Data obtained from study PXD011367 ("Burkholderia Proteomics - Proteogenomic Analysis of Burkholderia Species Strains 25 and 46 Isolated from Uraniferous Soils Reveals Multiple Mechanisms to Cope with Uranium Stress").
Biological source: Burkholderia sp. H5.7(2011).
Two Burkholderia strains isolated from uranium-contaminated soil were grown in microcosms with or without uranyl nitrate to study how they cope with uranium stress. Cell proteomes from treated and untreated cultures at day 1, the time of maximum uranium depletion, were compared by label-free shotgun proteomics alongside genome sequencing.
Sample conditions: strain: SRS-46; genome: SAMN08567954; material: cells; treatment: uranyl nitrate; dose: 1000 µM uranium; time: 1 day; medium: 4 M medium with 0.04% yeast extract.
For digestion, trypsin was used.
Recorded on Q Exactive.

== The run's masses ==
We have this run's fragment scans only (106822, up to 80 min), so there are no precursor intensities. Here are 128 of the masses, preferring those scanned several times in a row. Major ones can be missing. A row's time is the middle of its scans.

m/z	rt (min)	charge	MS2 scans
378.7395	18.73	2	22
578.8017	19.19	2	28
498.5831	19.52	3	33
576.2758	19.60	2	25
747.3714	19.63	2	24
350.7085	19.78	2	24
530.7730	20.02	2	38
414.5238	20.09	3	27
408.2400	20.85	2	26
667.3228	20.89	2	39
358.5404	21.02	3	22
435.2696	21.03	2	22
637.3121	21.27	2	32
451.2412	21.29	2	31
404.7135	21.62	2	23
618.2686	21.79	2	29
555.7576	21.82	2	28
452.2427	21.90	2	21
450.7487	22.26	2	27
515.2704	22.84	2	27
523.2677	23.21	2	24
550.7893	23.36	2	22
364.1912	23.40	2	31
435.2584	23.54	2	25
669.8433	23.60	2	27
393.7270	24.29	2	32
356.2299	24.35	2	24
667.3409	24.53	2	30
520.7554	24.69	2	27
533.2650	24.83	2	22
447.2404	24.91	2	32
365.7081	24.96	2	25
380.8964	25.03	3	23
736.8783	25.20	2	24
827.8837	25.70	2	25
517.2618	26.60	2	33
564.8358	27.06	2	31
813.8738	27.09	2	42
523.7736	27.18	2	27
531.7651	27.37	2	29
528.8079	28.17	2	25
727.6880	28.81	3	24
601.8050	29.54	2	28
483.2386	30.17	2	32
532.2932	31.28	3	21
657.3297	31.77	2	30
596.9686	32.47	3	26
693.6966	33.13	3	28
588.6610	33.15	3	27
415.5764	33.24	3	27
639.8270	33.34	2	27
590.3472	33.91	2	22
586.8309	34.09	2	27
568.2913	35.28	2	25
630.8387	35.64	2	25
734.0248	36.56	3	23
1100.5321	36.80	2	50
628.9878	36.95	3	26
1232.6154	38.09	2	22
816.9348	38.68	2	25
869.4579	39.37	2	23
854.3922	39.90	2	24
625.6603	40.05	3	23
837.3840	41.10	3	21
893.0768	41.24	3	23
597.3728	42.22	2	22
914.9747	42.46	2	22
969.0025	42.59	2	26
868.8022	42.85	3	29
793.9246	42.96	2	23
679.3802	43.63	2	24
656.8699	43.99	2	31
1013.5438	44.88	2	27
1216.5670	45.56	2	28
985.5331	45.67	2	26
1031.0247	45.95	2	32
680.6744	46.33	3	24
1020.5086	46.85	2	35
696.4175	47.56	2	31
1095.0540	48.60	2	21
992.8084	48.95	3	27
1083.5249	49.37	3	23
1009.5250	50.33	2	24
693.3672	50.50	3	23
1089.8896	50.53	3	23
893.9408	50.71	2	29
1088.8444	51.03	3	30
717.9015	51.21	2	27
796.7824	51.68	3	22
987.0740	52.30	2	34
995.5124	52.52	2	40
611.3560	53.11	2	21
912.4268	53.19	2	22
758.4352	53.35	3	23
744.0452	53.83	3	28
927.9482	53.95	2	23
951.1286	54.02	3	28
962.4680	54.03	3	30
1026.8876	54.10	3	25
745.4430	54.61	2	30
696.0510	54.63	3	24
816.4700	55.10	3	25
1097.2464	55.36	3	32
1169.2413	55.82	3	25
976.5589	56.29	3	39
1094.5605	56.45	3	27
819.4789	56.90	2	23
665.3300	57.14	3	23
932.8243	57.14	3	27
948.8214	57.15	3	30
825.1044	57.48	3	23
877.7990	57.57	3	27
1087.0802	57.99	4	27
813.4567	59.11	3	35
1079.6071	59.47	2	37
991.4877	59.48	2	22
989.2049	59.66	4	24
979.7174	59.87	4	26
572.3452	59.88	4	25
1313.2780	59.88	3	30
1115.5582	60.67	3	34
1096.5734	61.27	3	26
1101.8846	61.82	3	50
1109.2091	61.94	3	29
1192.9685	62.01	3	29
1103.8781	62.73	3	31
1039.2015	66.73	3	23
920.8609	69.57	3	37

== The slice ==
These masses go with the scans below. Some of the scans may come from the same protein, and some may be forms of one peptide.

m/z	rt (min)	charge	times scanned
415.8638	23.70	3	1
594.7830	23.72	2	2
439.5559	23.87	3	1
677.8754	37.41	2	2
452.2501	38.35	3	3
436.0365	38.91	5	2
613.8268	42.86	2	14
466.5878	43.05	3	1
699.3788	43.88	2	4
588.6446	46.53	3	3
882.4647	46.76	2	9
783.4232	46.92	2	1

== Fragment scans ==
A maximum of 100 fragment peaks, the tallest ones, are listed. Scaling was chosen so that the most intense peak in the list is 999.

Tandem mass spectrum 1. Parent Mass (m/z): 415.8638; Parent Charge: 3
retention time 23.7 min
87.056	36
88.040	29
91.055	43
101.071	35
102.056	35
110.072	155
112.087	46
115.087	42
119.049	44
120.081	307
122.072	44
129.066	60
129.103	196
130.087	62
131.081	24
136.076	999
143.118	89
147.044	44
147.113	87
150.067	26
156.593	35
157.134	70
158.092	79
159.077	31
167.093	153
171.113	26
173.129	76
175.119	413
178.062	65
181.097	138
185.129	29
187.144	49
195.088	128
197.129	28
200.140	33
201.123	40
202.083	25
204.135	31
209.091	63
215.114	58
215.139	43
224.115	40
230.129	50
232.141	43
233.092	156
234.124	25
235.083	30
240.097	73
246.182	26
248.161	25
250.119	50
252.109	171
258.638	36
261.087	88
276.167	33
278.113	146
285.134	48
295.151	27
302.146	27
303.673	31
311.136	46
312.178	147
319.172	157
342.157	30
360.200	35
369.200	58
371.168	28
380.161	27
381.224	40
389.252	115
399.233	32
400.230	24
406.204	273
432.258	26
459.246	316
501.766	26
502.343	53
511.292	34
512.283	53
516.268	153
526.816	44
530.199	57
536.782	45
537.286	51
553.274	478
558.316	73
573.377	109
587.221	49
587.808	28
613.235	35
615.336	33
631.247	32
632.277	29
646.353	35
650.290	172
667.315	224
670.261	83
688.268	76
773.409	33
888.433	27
Ions assigned:
- y1 +R, 175.119
- y2 +H, 312.178
- y2 2+, 156.593
- y3 +F, 459.246
- y3 2+, 230.129
- y4 +V, 558.316
- y7 +D(cam)GT, 888.433
- b2 +GH, 195.088
- b4 +YD(cam), 530.199
- b5 +G, 587.221
- b6 +T, 688.268
- y1-NH3, 158.092
- y2-NH3, 295.151
- b6-H2O, 670.261
- a2, 167.093
- immonium H, 110.072
- immonium R-NH3, 112.087
- immonium F, 120.081
- immonium Y, 136.076
Top hit: GHYD(cam)GTVFHR 50%; alternatively GH(cam)YDGTVFHR 10%; alternatively (cam)-GHYDGTVFHR 10%
Source protein: Peptidyl-prolyl cis-trans isomerase (cyp18, A0AA89CDJ2, Burkholderia cepacia), if the peptide is right

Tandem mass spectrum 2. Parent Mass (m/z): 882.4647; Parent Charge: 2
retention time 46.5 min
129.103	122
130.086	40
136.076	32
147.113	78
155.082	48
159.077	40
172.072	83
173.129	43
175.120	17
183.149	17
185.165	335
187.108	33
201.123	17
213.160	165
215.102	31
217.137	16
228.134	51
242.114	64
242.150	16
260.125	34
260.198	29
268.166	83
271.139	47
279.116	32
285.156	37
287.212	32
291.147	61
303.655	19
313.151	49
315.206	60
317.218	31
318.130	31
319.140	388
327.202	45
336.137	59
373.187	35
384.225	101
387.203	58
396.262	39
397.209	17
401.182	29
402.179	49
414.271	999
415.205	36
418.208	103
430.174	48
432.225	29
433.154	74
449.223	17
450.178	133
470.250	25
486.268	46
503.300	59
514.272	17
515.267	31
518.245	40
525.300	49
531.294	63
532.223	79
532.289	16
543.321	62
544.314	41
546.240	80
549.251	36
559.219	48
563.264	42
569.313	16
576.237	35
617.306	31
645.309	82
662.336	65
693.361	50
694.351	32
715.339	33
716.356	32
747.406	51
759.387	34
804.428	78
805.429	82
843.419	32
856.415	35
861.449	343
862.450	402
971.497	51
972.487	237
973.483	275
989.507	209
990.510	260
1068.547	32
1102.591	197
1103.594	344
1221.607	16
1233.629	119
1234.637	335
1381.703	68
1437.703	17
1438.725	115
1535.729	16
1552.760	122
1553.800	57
Ions assigned:
- y1 +K, 147.113
- y2 +L, 260.198
- y3 +G, 317.218
- y4 +P, 414.271
- y5 +E, 543.321
- y7 +GF, 747.406
- y8 +G, 804.428
- y9 +G, 861.449
- y10 +Q, 989.507
- y11 +I, 1102.591
- y12 +M, 1233.629
- b2 +VI, 213.160
- b3 +N, 327.202
- b4 +G, 384.225
- b5 +F, 531.294
- b6 +M, 662.336
- b12, 1221.607
- y1-H2O, 129.103
- y1-NH3, 130.086
- y4-H2O, 396.262
- y5-H2O, 525.300
- y10-H2O, 971.497
- y10-NH3, 972.487
- b5-NH3, 514.272
- b6-NH3, 645.309
- a2, 185.165
- a5, 503.300
- internal PG, 155.082
- internal NG, 172.072
- internal IN, 228.134
- internal IQ, 242.150
- internal PGL, 268.166
- internal FM, 279.116
- internal ING, 285.156
- internal NGF, 319.140
- internal GFM, 336.137
- internal EPGL, 397.209
- internal INGF, 432.225
- internal GFMI, 449.223
- internal NGFM, 450.178
- y10-NH3 isotope, 973.483
- y10 isotope, 990.510
Top hit: VINGFMIQGGGFEPGLK 99%
Source protein: Peptidyl-prolyl cis-trans isomerase (cyp18, A0AA89CDJ2, Burkholderia cepacia)

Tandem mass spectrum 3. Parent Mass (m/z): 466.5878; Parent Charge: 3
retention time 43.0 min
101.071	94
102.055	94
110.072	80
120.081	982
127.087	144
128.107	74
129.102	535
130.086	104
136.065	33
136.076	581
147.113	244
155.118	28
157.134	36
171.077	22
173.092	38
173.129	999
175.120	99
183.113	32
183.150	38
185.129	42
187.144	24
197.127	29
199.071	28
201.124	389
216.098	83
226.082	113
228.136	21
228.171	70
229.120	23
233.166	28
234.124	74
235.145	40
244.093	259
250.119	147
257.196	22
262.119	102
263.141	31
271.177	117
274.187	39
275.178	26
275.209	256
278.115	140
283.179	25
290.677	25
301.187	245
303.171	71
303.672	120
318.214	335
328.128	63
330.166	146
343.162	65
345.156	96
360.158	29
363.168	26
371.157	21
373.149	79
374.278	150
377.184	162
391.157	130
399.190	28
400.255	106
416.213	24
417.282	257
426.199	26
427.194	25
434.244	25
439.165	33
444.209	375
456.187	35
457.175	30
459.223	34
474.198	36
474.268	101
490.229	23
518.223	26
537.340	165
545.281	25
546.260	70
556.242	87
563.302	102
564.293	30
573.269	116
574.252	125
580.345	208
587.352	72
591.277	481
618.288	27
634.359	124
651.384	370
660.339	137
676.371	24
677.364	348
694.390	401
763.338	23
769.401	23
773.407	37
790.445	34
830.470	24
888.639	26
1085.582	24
Ions assigned:
- y1 +K, 147.113
- y2 +K(carb), 318.214
- y3 +V, 417.282
- y4 +Y, 580.345
- y4 2+, 290.677
- y5 +N, 694.390
- b2 +TV, 201.124
- b3 +E, 330.166
- b4 +N, 444.209
- b5 +F, 591.277
- y1-H2O, 129.102
- y1-NH3, 130.086
- y2-NH3, 301.187
- y3-NH3, 400.255
- y5-NH3, 677.364
- y6-NH3, 790.445
- b2-H2O, 183.113
- b4-H2O, 426.199
- b5-H2O, 573.269
- b5-NH3, 574.252
- a2, 173.129
- a4, 416.213
- internal EN-CO, 216.098
- internal EN-H2O, 226.082
- internal LN, 228.136
- internal VE, 229.120
- internal NF-CO, 234.124
- internal YV-CO, 235.145
- internal EN, 244.093
- internal NY-CO, 250.119
- internal NF, 262.119
- internal YV, 263.141
- internal VK(carb), 271.177
- internal NY, 278.115
- internal VEN, 343.162
- internal NYV, 377.184
- internal VENF, 490.229
- immonium E, 102.055
- immonium F, 120.081
- immonium Y, 136.076
Top hit: TVENFLNYVK(carb)K 90%
Source protein: Peptidyl-prolyl cis-trans isomerase (cyp18, A0AA89CDJ2, Burkholderia cepacia)

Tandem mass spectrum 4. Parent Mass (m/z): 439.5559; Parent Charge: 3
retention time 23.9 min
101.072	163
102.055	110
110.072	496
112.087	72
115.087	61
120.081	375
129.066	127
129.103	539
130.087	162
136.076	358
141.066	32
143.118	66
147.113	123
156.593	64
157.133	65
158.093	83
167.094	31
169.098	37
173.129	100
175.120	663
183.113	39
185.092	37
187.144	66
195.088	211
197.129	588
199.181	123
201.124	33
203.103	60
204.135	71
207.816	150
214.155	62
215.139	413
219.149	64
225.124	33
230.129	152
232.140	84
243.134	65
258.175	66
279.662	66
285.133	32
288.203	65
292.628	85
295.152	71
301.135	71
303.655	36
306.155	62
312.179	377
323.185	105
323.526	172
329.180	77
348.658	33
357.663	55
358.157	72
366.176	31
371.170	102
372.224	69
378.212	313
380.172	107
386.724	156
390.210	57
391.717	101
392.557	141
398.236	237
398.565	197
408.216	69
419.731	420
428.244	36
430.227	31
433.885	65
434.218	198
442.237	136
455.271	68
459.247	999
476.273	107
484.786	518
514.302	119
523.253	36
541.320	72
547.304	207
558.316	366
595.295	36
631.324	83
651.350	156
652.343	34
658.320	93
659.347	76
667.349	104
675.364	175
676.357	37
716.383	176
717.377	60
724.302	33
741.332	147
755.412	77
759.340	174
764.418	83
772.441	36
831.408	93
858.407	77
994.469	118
Ions assigned:
- y1 +R, 175.120
- y2 +H, 312.179
- y2 2+, 156.593
- y3 +F, 459.247
- y3 2+, 230.129
- y4 +V, 558.316
- y4 2+, 279.662
- y6 +GT, 716.383
- y7 +D, 831.408
- y8 +Y, 994.469
- b3 +KGH, 323.185
- b5 2+ +YD, 301.135
- b7 +GT, 759.340
- b7 2+, 380.172
- b8 +V, 858.407
- y1-NH3, 158.093
- y2-NH3, 295.152
- b2-NH3, 169.098
- b3-NH3, 306.155
- b5-NH3 2+, 292.628
- b7-H2O, 741.332
- b7-H2O 2+, 371.170
- precursor-NH3 3+, 433.885
- immonium H, 110.072
- immonium R-NH3, 112.087
- immonium F, 120.081
- immonium Y, 136.076
Top hit: KGHYDGTVFHR 99%
Source protein: Peptidyl-prolyl cis-trans isomerase (cyp18, A0AA89CDJ2, Burkholderia cepacia)

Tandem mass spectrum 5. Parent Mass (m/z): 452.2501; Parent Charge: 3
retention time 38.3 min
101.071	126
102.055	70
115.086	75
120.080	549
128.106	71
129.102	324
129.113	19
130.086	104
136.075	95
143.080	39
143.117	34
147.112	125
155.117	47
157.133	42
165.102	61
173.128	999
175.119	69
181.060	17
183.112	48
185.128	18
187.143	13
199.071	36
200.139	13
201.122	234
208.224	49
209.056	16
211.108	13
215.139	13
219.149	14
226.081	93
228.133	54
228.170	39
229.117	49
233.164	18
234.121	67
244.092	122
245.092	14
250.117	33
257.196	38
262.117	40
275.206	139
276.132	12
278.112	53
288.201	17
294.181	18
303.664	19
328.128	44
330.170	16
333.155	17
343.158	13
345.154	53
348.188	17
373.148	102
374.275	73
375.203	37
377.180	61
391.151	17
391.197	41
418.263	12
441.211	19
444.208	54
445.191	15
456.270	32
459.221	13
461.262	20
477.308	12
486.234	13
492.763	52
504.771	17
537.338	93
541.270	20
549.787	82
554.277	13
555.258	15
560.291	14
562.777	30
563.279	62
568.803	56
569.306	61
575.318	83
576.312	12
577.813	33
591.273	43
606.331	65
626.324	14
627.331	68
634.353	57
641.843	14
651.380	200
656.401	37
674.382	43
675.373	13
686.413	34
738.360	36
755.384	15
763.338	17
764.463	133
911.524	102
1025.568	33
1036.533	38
Compared with scan 3, this peptide measures about 43.01 Da lighter. The peaks in common include scan 3's b2, b4, b5 and y1. Moved by the same mass: scan 3's y2 to 275.206, y3 to 374.275, y4 to 537.338, y5 to 651.380.
Ions assigned:
- y1 +K, 147.112
- y2 +K, 275.206
- y3 +V, 374.275
- y4 +Y, 537.338
- y5 +N, 651.380
- y6 +L, 764.463
- y7 +F, 911.524
- y7 2+, 456.270
- y8 +N, 1025.568
- y9 2+ +E, 577.813
- b2 +TV, 201.122
- b4 +EN, 444.208
- b5 +F, 591.273
- y1-H2O, 129.102
- y1-NH3, 130.086
- y2-H2O, 257.196
- y5-NH3, 634.353
- y8-NH3 2+, 504.771
- y9-H2O 2+, 568.803
- y9-NH3 2+, 569.306
- b2-H2O, 183.112
- a2, 173.128
- a5, 563.279
- internal LN-CO, 200.139
- internal VE-H2O, 211.108
- internal EN-H2O, 226.081
- internal LN, 228.133
- internal VK, 228.170
- internal VE, 229.117
- internal NF-CO, 234.121
- internal EN, 244.092
- internal NY-CO, 250.117
- internal NF, 262.117
- internal NY, 278.112
- internal VEN, 343.158
- internal NFL, 375.203
- internal NYV, 377.180
- internal LNY, 391.197
- immonium E, 102.055
- immonium F, 120.080
- immonium Y, 136.075
Top hit: TVENFLNYVKK 99%
Source protein: Peptidyl-prolyl cis-trans isomerase (cyp18, A0AA89CDJ2, Burkholderia cepacia)

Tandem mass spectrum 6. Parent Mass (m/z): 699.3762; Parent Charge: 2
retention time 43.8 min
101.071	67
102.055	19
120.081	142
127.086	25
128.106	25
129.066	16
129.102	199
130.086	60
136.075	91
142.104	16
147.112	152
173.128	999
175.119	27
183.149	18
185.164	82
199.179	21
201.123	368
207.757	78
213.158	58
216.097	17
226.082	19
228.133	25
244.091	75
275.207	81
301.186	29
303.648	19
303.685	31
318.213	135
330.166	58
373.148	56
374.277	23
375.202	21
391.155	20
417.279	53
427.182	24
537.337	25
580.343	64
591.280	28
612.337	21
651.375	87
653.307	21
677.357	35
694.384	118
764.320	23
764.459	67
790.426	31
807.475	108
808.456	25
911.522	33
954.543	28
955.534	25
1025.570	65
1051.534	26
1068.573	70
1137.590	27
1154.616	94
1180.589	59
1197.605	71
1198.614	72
The same neutral mass as scan 3, in a different charge state. Shared peaks include scan 3's b2, b3, b5, y1, y2, y3, y4 and y5.
Ions assigned:
- y1 +K, 147.112
- y2 +K(carb), 318.213
- y3 +V, 417.279
- y4 +Y, 580.343
- y5 +N, 694.384
- y6 +L, 807.475
- y7 +F, 954.543
- y8 +N, 1068.573
- y9 +E, 1197.605
- b2 +TV, 201.123
- b3 +E, 330.166
- b5 +NF, 591.280
- y1-H2O, 129.102
- y1-NH3, 130.086
- y2-NH3, 301.186
- y5-NH3, 677.357
- y9-NH3, 1180.589
- b4-NH3, 427.182
- a2, 173.128
- internal EN-CO, 216.097
- internal EN-H2O, 226.082
- internal LN, 228.133
- internal EN, 244.091
- internal NFL, 375.202
- immonium E, 102.055
- immonium F, 120.081
- immonium Y, 136.075
- y9 isotope, 1198.614
Top hit: TVENFLNYVK(carb)K 90%
Source protein: Peptidyl-prolyl cis-trans isomerase (cyp18, A0AA89CDJ2, Burkholderia cepacia)

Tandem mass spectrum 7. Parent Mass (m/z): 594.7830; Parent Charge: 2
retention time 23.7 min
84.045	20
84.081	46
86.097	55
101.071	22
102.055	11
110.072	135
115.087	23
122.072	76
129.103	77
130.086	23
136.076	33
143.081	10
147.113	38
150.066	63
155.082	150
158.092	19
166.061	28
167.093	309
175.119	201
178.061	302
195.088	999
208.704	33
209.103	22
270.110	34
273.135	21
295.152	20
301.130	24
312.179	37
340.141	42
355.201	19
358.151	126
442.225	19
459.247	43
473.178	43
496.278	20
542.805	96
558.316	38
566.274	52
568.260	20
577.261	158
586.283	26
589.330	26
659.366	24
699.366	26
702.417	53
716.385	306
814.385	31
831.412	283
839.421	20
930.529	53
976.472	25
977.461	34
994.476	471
Against scan 4, the neutral mass is about 128.09 Da lighter. Shared peaks include that scan's y1, y2, y3, y4, y6, y7 and y8. Shifted by that mass: that scan's b3 to 195.088 (b2 here).
Ions assigned:
- y1 +R, 175.119
- y2 +H, 312.179
- y3 +F, 459.247
- y4 +V, 558.316
- y5 +T, 659.366
- y6 +G, 716.385
- y7 +D, 831.412
- y8 +Y, 994.476
- y9 2+ +H, 566.274
- b2 +GH, 195.088
- b3 +Y, 358.151
- b4 +D, 473.178
- y1-NH3, 158.092
- y2-NH3, 295.152
- y3-NH3, 442.225
- y7-NH3, 814.385
- y8-H2O, 976.472
- b3-H2O, 340.141
- a2, 167.093
- internal HY-CO, 273.135
- internal HY, 301.130
- immonium H, 110.072
- immonium Y, 136.076
Top hit: GHYDGTVFHR 99%
Source protein: Peptidyl-prolyl cis-trans isomerase (cyp18, A0AA89CDJ2, Burkholderia cepacia)

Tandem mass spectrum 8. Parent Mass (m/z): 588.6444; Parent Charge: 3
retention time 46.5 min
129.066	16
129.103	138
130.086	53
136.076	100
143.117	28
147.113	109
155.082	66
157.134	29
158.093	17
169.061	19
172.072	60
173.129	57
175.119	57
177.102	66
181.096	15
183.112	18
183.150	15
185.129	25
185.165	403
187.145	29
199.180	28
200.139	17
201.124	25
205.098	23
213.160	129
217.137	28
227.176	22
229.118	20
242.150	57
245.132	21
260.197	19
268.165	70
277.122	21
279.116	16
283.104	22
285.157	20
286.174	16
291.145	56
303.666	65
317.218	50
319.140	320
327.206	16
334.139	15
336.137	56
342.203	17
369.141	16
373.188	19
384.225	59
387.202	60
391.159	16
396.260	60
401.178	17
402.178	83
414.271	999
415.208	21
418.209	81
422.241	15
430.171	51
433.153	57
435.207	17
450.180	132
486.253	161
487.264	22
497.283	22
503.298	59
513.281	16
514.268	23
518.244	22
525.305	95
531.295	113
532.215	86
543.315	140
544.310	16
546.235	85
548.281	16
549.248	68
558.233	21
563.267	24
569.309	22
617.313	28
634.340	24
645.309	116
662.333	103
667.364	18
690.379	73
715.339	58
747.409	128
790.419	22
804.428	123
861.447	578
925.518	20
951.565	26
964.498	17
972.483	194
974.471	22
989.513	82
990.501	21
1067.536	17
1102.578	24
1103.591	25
Same neutral mass as scan 2, at another charge and at about the same time. Recurring here: that scan's y3, y4, y5, y7, y8, y9, y10 and y11.
Ions assigned:
- y1 +K, 147.113
- y2 +L, 260.197
- y3 +G, 317.218
- y4 +P, 414.271
- y5 +E, 543.315
- y6 +F, 690.379
- y7 +G, 747.409
- y8 +G, 804.428
- y9 +G, 861.447
- y10 +Q, 989.513
- y11 +I, 1102.578
- y12 2+ +M, 617.313
- b2 +VI, 213.160
- b3 +N, 327.206
- b4 +G, 384.225
- b5 +F, 531.295
- b6 +M, 662.333
- y1-H2O, 129.103
- y1-NH3, 130.086
- y4-H2O, 396.260
- y5-H2O, 525.305
- y10-NH3, 972.483
- y10-H2O 2+, 486.253
- b5-H2O, 513.281
- b5-NH3, 514.268
- b6-NH3, 645.309
- a2, 185.165
- a5, 503.298
- a6, 634.340
- internal PG, 155.082
- internal NG, 172.072
- internal GF-CO, 177.102
- internal GF, 205.098
- internal MI-CO, 217.137
- internal IQ, 242.150
- internal MI, 245.132
- internal PGL, 268.165
- internal FM, 279.116
- internal ING, 285.157
- internal NGF, 319.140
- internal GFE, 334.139
- internal GFM, 336.137
- internal MIQ, 373.188
- internal GGFE, 391.159
- internal NGFM, 450.180
- y11 isotope, 1103.591
Top hit: VINGFMIQGGGFEPGLK 99%
Source protein: Peptidyl-prolyl cis-trans isomerase (cyp18, A0AA89CDJ2, Burkholderia cepacia)

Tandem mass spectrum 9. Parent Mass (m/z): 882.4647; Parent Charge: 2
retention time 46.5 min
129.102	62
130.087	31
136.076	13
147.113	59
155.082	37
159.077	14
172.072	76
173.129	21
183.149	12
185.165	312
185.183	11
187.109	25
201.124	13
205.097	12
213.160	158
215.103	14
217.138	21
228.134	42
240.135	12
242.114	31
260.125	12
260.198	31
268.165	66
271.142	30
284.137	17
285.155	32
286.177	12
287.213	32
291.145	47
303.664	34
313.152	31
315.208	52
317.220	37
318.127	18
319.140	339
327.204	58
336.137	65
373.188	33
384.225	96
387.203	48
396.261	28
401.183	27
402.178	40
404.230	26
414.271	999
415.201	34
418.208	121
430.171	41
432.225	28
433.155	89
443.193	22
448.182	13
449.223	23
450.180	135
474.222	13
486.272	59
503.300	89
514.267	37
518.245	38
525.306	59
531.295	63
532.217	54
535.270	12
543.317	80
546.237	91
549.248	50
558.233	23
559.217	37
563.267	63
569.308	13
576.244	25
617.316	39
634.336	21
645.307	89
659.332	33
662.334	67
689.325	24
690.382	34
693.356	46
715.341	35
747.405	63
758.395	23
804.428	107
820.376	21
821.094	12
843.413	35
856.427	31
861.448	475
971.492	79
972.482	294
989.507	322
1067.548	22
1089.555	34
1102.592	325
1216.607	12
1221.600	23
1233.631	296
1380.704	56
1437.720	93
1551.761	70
The same precursor as scan 2 and at about the same time. The peaks in common include that scan's y4, y5, y7, y8, y9, y10, y11 and y12.
Ions assigned:
- y1 +K, 147.113
- y2 +L, 260.198
- y3 +G, 317.220
- y4 +P, 414.271
- y5 +E, 543.317
- y6 +F, 690.382
- y7 +G, 747.405
- y8 +G, 804.428
- y9 +G, 861.448
- y10 +Q, 989.507
- y11 +I, 1102.592
- y12 +M, 1233.631
- y12 2+, 617.316
- y13 +F, 1380.704
- y14 +G, 1437.720
- y15 +N, 1551.761
- b2 +VI, 213.160
- b3 +N, 327.204
- b4 +G, 384.225
- b5 +F, 531.295
- b6 +M, 662.334
- b12, 1221.600
- y1-H2O, 129.102
- y1-NH3, 130.087
- y4-H2O, 396.261
- y5-H2O, 525.306
- y10-H2O, 971.492
- y10-NH3, 972.482
- y12-NH3, 1216.607
- b5-NH3, 514.267
- b6-NH3, 645.307
- b7-NH3, 758.395
- a2, 185.165
- a5, 503.300
- a6, 634.336
- internal PG, 155.082
- internal NG, 172.072
- internal GF, 205.097
- internal IN, 228.134
- internal PGL, 268.165
- internal ING, 285.155
- internal NGF, 319.140
- internal GFM, 336.137
- internal MIQ, 373.188
- internal INGF, 432.225
- internal GFMI, 449.223
- internal NGFM, 450.180
Top hit: VINGFMIQGGGFEPGLK 99%
Source protein: Peptidyl-prolyl cis-trans isomerase (cyp18, A0AA89CDJ2, Burkholderia cepacia)

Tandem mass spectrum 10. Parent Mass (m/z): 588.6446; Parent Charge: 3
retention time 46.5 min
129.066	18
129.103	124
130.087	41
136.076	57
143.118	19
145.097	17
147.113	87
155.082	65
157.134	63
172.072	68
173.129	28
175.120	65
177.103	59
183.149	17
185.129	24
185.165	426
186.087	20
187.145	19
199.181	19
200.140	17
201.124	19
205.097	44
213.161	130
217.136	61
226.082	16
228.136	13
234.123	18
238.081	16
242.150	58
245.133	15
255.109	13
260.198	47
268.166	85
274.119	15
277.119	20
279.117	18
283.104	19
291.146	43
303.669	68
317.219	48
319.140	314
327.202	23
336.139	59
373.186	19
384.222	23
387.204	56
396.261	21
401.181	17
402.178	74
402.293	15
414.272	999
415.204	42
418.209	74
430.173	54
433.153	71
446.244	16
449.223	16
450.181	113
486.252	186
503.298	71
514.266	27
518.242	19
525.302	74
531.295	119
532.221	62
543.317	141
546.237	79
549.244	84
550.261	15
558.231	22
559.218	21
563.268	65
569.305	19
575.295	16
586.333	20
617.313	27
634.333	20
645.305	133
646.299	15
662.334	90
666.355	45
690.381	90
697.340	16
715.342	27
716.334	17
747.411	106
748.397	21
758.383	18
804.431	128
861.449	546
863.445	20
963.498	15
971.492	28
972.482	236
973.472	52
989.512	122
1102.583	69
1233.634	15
Same precursor as scan 8 and at about the same time. Shared peaks include that scan's y5, y6, y7, y8, y9, y10, y11 and y12 2+.
Ions assigned:
- y1 +K, 147.113
- y2 +L, 260.198
- y3 +G, 317.219
- y4 +P, 414.272
- y5 +E, 543.317
- y6 +F, 690.381
- y7 +G, 747.411
- y8 +G, 804.431
- y9 +G, 861.449
- y10 +Q, 989.512
- y11 +I, 1102.583
- y12 +M, 1233.634
- y12 2+, 617.313
- b2 +VI, 213.161
- b3 +N, 327.202
- b4 +G, 384.222
- b5 +F, 531.295
- b6 +M, 662.334
- y1-H2O, 129.103
- y1-NH3, 130.087
- y4-H2O, 396.261
- y5-H2O, 525.302
- y10-H2O, 971.492
- y10-NH3, 972.482
- y10-H2O 2+, 486.252
- b5-NH3, 514.266
- b6-NH3, 645.305
- b7-NH3, 758.383
- a2, 185.165
- a5, 503.298
- internal PG, 155.082
- internal NG, 172.072
- internal GF-CO, 177.103
- internal QG, 186.087
- internal IN-CO, 200.140
- internal GF, 205.097
- internal MI-CO, 217.136
- internal IN, 228.136
- internal IQ, 242.150
- internal MI, 245.133
- internal PGL, 268.166
- internal FE, 277.119
- internal FM, 279.117
- internal NGF, 319.140
- internal GFM, 336.139
- internal GFMI, 449.223
- internal NGFM, 450.181
Top hit: VINGFMIQGGGFEPGLK 99%
Source protein: Peptidyl-prolyl cis-trans isomerase (cyp18, A0AA89CDJ2, Burkholderia cepacia)

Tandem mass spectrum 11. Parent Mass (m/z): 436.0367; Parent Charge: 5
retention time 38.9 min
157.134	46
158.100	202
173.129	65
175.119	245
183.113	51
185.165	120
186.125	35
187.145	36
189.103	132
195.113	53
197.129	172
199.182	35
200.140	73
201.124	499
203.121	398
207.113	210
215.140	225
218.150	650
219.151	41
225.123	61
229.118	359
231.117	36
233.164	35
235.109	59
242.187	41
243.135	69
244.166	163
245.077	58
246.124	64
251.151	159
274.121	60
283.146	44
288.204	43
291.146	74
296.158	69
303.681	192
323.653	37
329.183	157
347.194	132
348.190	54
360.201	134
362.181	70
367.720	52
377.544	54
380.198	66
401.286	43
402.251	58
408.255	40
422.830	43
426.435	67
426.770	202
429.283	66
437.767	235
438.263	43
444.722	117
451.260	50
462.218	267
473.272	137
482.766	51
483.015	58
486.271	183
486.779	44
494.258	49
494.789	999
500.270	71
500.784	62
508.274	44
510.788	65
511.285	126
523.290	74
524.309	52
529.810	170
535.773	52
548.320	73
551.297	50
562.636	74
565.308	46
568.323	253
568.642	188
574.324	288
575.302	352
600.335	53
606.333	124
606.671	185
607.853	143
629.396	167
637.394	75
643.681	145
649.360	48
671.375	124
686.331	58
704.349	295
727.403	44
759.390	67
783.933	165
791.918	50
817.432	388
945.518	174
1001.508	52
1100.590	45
Ions assigned:
- y3 +AEK, 347.194
- y4 +D, 462.218
- y5 +L, 575.302
- y6 +E, 704.349
- y7 +L, 817.432
- y8 +K, 945.518
- y8 2+, 473.272
- y9 2+ +I, 529.810
- y11 2+ +GV, 607.853
- y12 3+ +H, 451.260
- y14 2+ +TN, 783.933
- y15 3+ +H, 568.642
- y16 3+ +L, 606.333
- y17 3+ +E, 649.360
- b2 +MV, 231.117
- y3-H2O, 329.183
- y6-H2O, 686.331
- a2, 203.121
- y16 3+ isotope, 606.671
Top hit: MVELHTNHGVIKLELDAEK 85%; alternatively MVELHTNHGVIKLELDEAK 15%
Source protein: a variant or close relative of Peptidyl-prolyl cis-trans isomerase (cyp18, A0AA89CDJ2, Burkholderia cepacia)

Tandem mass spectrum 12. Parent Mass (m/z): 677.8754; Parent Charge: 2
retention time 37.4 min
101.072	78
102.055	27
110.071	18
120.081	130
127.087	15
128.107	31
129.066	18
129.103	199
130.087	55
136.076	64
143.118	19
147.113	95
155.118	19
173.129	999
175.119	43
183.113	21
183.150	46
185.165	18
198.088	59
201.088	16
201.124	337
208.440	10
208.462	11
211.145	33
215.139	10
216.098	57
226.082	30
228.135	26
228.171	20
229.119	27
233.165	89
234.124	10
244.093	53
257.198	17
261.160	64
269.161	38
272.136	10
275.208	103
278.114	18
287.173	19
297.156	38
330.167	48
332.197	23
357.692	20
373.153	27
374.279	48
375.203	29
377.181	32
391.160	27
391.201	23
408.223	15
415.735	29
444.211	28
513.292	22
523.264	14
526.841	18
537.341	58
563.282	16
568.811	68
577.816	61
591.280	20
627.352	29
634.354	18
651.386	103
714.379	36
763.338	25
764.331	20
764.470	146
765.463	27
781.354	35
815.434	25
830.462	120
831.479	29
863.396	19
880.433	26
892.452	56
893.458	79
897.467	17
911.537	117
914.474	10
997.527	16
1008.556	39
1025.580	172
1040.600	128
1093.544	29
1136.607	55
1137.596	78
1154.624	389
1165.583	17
The same neutral mass as scan 5, at another charge. Recurring here: scan 5's y2, y3, y4, y5, y6, y7, y8 and y9 2+.
Ions assigned:
- y1 +K, 147.113
- y2 +K, 275.208
- y3 +V, 374.279
- y4 +Y, 537.341
- y5 +N, 651.386
- y6 +L, 764.470
- y7 +F, 911.537
- y8 +N, 1025.580
- y8 2+, 513.292
- y9 +E, 1154.624
- y9 2+, 577.816
- y10 2+ +V, 627.352
- b2 +TV, 201.124
- b3 +E, 330.167
- b4 +N, 444.211
- b5 +F, 591.280
- y1-H2O, 129.103
- y1-NH3, 130.087
- y2-H2O, 257.198
- y5-NH3, 634.354
- y8-NH3, 1008.556
- y9-H2O, 1136.607
- y9-NH3, 1137.596
- y9-H2O 2+, 568.811
- b2-H2O, 183.113
- a2, 173.129
- a5, 563.282
- internal EN-CO, 216.098
- internal EN-H2O, 226.082
- internal LN, 228.135
- internal VK, 228.171
- internal VE, 229.119
- internal FL-CO, 233.165
- internal EN, 244.093
- internal FL, 261.160
- internal NY, 278.114
- internal ENF-H2O, 373.153
- internal NFL, 375.203
- internal NYV, 377.181
- internal ENF, 391.160
- internal LNY, 391.201
- immonium E, 102.055
- immonium F, 120.081
- immonium Y, 136.076
Top hit: TVENFLNYVKK 99%
Source protein: Peptidyl-prolyl cis-trans isomerase (cyp18, A0AA89CDJ2, Burkholderia cepacia)

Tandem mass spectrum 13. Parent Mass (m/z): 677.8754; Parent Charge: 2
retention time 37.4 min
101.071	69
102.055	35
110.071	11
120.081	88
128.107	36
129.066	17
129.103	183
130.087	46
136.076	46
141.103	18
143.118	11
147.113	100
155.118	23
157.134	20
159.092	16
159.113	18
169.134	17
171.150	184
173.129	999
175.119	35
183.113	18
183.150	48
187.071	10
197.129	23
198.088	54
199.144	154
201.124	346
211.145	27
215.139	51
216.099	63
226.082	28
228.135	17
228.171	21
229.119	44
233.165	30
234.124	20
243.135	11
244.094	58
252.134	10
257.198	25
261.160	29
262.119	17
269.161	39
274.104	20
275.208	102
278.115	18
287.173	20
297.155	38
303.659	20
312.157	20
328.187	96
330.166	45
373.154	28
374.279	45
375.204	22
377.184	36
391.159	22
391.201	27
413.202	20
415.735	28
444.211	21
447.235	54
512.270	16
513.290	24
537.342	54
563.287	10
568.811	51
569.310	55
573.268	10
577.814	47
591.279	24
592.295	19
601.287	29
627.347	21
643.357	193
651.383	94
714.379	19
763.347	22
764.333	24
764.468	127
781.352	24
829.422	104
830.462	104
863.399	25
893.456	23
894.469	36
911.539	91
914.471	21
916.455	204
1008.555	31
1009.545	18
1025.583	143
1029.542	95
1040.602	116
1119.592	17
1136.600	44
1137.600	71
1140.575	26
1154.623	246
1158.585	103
Same precursor as scan 12 and at about the same time. Shared peaks include that scan's y5, y6, y7, y8, y8 2+, y9, y9 2+ and y10 2+.
Ions assigned:
- y1 +K, 147.113
- y2 +K, 275.208
- y3 +V, 374.279
- y4 +Y, 537.342
- y5 +N, 651.383
- y6 +L, 764.468
- y7 +F, 911.539
- y8 +N, 1025.583
- y8 2+, 513.290
- y9 +E, 1154.623
- y9 2+, 577.814
- y10 2+ +V, 627.347
- b2 +TV, 201.124
- b3 +E, 330.166
- b4 +N, 444.211
- b5 +F, 591.279
- y1-H2O, 129.103
- y1-NH3, 130.087
- y2-H2O, 257.198
- y8-NH3, 1008.555
- y9-H2O, 1136.600
- y9-NH3, 1137.600
- y9-H2O 2+, 568.811
- b2-H2O, 183.113
- b3-H2O, 312.157
- b5-H2O, 573.268
- a2, 173.129
- a5, 563.287
- internal EN-CO, 216.099
- internal EN-H2O, 226.082
- internal LN, 228.135
- internal VK, 228.171
- internal VE, 229.119
- internal FL-CO, 233.165
- internal NF-CO, 234.124
- internal EN, 244.094
- internal FL, 261.160
- internal NF, 262.119
- internal NY, 278.115
- internal ENF-H2O, 373.154
- internal NFL, 375.204
- internal NYV, 377.184
- internal ENF, 391.159
- internal LNY, 391.201
- immonium E, 102.055
- immonium F, 120.081
- immonium Y, 136.076
- y9-H2O 2+ isotope, 569.310
Top hit: TVENFLNYVKK 99%
Source protein: Peptidyl-prolyl cis-trans isomerase (cyp18, A0AA89CDJ2, Burkholderia cepacia)
Another precursor seems to contribute: VVELSGEPVGGWK, charge 2, m/z 678.87; its peaks: b2 199.144, b3 328.187, y4 447.235, y6 643.357, y8 829.422, y9 916.455, y10 1029.542, y11 1158.585

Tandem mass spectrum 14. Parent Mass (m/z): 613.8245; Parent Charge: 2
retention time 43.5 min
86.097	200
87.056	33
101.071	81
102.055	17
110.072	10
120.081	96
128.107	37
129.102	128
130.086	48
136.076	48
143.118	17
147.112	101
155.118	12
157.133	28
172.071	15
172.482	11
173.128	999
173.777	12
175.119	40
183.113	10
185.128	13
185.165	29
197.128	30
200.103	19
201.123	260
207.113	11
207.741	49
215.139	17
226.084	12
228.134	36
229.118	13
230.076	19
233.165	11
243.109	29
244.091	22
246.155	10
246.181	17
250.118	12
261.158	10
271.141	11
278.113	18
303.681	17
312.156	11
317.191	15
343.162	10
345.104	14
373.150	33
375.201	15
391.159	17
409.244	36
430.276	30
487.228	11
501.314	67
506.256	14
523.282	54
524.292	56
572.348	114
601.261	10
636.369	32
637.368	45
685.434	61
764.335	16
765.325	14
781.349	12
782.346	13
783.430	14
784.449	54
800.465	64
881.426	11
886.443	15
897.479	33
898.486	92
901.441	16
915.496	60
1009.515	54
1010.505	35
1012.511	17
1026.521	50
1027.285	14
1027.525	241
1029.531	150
Against scan 5, this peptide measures about 128.09 Da lighter. Shared peaks include that scan's b2 and y1. Shifted by that mass: that scan's y3 to 246.181 (y2 here), y4 to 409.244 (y3 here), y5 to 523.282 (y4 here), y6 to 636.369 (y5 here), y7 to 783.430 (y6 here).
Ions assigned:
- y1 +K, 147.112
- y2 +V, 246.181
- y3 +Y, 409.244
- y4 +N, 523.282
- y5 +L, 636.369
- y6 +F, 783.430
- y7 +N, 897.479
- y8 +E, 1026.521
- b2 +TV, 201.123
- y1-H2O, 129.102
- y1-NH3, 130.086
- y4-NH3, 506.256
- b2-H2O, 183.113
- b3-H2O, 312.156
- a2, 173.128
- internal EN-H2O, 226.084
- internal LN, 228.134
- internal VE, 229.118
- internal FL-CO, 233.165
- internal EN, 244.091
- internal NY-CO, 250.118
- internal FL, 261.158
- internal NY, 278.113
- internal VEN, 343.162
- internal ENF-H2O, 373.150
- internal NFL, 375.201
- internal ENF, 391.159
- immonium L/I, 86.097
- immonium N, 87.056
- immonium E, 102.055
- immonium F, 120.081
- immonium Y, 136.076
Top hit: TVENFLNYVK 99%
Source protein: Peptidyl-prolyl cis-trans isomerase (cyp18, A0AA89CDJ2, Burkholderia cepacia)

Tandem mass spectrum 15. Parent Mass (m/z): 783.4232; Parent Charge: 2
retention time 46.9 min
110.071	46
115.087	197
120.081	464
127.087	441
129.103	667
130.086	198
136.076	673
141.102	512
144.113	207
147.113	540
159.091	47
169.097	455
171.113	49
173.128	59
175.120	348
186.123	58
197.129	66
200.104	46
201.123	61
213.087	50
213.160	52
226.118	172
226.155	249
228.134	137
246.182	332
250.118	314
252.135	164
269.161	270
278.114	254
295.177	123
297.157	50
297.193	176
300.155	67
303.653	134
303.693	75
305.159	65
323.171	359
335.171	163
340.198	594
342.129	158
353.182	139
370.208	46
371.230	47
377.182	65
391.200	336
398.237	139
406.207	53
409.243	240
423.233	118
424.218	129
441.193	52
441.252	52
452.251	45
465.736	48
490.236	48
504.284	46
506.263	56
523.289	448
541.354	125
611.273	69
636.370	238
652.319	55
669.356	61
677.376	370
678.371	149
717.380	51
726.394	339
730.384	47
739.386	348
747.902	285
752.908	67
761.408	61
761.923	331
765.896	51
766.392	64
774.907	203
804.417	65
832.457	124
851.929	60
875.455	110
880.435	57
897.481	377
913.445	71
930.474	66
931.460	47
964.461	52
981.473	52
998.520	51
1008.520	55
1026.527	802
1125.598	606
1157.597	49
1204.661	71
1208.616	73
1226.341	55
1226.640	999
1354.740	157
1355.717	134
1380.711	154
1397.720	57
Against scan 14, this peptide measures about 339.20 Da heavier. Recurring here: that scan's y1, y2, y3, y4, y5, y7 and y8.
Ions assigned:
- y1 +K, 147.113
- y2 +V, 246.182
- y3 +Y, 409.243
- y4 +N, 523.289
- y5 +L, 636.370
- y7 +NF, 897.481
- y8 +E, 1026.527
- y9 +V, 1125.598
- y10 +T, 1226.640
- y12 2+ +PK(carb), 747.902
- b2 +AP, 169.097
- b3 +K(carb), 340.198
- b4 +T, 441.252
- b6 +VE, 669.356
- b8 +NF, 930.474
- b8 2+, 465.736
- b10 +LN, 1157.597
- y1-H2O, 129.103
- y1-NH3, 130.086
- y4-NH3, 506.263
- y8-H2O, 1008.520
- y10-H2O, 1208.616
- y11-NH3, 1380.711
- y12-NH3 2+, 739.386
- b3-NH3, 323.171
- b4-H2O, 423.233
- b4-NH3, 424.218
- b8-NH3, 913.445
- a2, 141.102
- precursor-NH3 2+, 774.907
- internal TV-CO, 173.128
- internal TV, 201.123
- internal LN, 228.134
- internal NY-CO, 250.118
- internal PK(carb), 269.161
- internal NY, 278.114
- internal PK(carb)T, 370.208
- internal NYV, 377.182
- internal LNY, 391.200
- immonium F, 120.081
- immonium Y, 136.076
Top hit: APK(carb)TVENFLNYVK 75%; alternatively (carb)-APKTVENFLNYVK 15%
Source protein: Peptidyl-prolyl cis-trans isomerase (cyp18, A0AA89CDJ2, Burkholderia cepacia)

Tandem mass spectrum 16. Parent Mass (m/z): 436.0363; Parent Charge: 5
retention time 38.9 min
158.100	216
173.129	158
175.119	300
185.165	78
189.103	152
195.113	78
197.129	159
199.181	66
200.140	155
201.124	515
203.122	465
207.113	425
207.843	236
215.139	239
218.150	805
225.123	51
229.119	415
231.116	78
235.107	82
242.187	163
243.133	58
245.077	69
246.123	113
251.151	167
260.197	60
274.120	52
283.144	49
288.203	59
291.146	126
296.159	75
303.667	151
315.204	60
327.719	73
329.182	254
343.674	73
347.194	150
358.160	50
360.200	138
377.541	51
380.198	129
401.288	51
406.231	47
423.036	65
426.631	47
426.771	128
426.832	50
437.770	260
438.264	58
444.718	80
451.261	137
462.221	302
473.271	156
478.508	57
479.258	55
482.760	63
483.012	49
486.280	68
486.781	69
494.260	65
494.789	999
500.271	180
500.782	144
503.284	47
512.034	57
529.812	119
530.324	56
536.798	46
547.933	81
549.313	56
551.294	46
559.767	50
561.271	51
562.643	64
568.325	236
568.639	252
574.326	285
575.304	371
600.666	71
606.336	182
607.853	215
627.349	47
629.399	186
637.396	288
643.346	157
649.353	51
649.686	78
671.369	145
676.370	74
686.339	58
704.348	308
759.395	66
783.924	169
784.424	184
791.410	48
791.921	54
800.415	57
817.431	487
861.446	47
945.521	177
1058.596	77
Same precursor as scan 11 and at about the same time. The peaks in common include scan 11's y8 2+, y9 2+, y11 2+, y12 3+, y14 2+, y15 3+, y16 3+ and y17 3+.
Ions assigned:
- y3 +AEK, 347.194
- y4 +D, 462.221
- y5 +L, 575.304
- y6 +E, 704.348
- y7 +L, 817.431
- y8 +K, 945.521
- y8 2+, 473.271
- y9 +I, 1058.596
- y9 2+, 529.812
- y11 2+ +GV, 607.853
- y12 2+ +H, 676.370
- y12 3+, 451.261
- y14 2+ +TN, 783.924
- y15 3+ +H, 568.639
- y16 3+ +L, 606.336
- y17 3+ +E, 649.353
- b2 +MV, 231.116
- b10 2+, 559.767
- y3-H2O, 329.182
- y6-H2O, 686.339
- y6-H2O 2+, 343.674
- y7-NH3, 800.415
- b12-H2O 2+, 671.369
- a2, 203.122
- internal ELD, 358.160
- y17 3+ isotope, 649.686
- y14 2+ isotope, 784.424
Top hit: MVELHTNHGVIKLELDAEK 90%; alternatively MVELHTNHGVIKLELDEAK 10%
Source protein: a variant or close relative of Peptidyl-prolyl cis-trans isomerase (cyp18, A0AA89CDJ2, Burkholderia cepacia)

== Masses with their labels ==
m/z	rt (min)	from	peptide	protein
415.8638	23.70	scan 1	GHYD(cam)GTVFHR (uncertain)	cyp18, if the peptide is right
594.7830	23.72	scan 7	GHYDGTVFHR	cyp18
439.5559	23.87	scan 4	KGHYDGTVFHR	cyp18
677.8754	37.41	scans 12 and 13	TVENFLNYVKK	cyp18
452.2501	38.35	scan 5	TVENFLNYVKK	cyp18
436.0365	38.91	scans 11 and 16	MVELHTNHGVIKLELDAEK	a variant or close relative of cyp18
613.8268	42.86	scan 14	TVENFLNYVK	cyp18
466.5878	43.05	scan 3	TVENFLNYVK(carb)K	cyp18
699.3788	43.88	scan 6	TVENFLNYVK(carb)K	cyp18
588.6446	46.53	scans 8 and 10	VINGFMIQGGGFEPGLK	cyp18
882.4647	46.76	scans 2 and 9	VINGFMIQGGGFEPGLK	cyp18
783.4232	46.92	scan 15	APK(carb)TVENFLNYVK (site uncertain)	cyp18

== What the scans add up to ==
- Scans 2, 3, 4, 5, 6, 7, 8, 9, 10, 11, 12, 13, 14, 15 and 16: 7 peptides of Peptidyl-prolyl cis-trans isomerase (cyp18, A0AA89CDJ2, Burkholderia cepacia) or of its close relatives. Scan 1 may belong here too.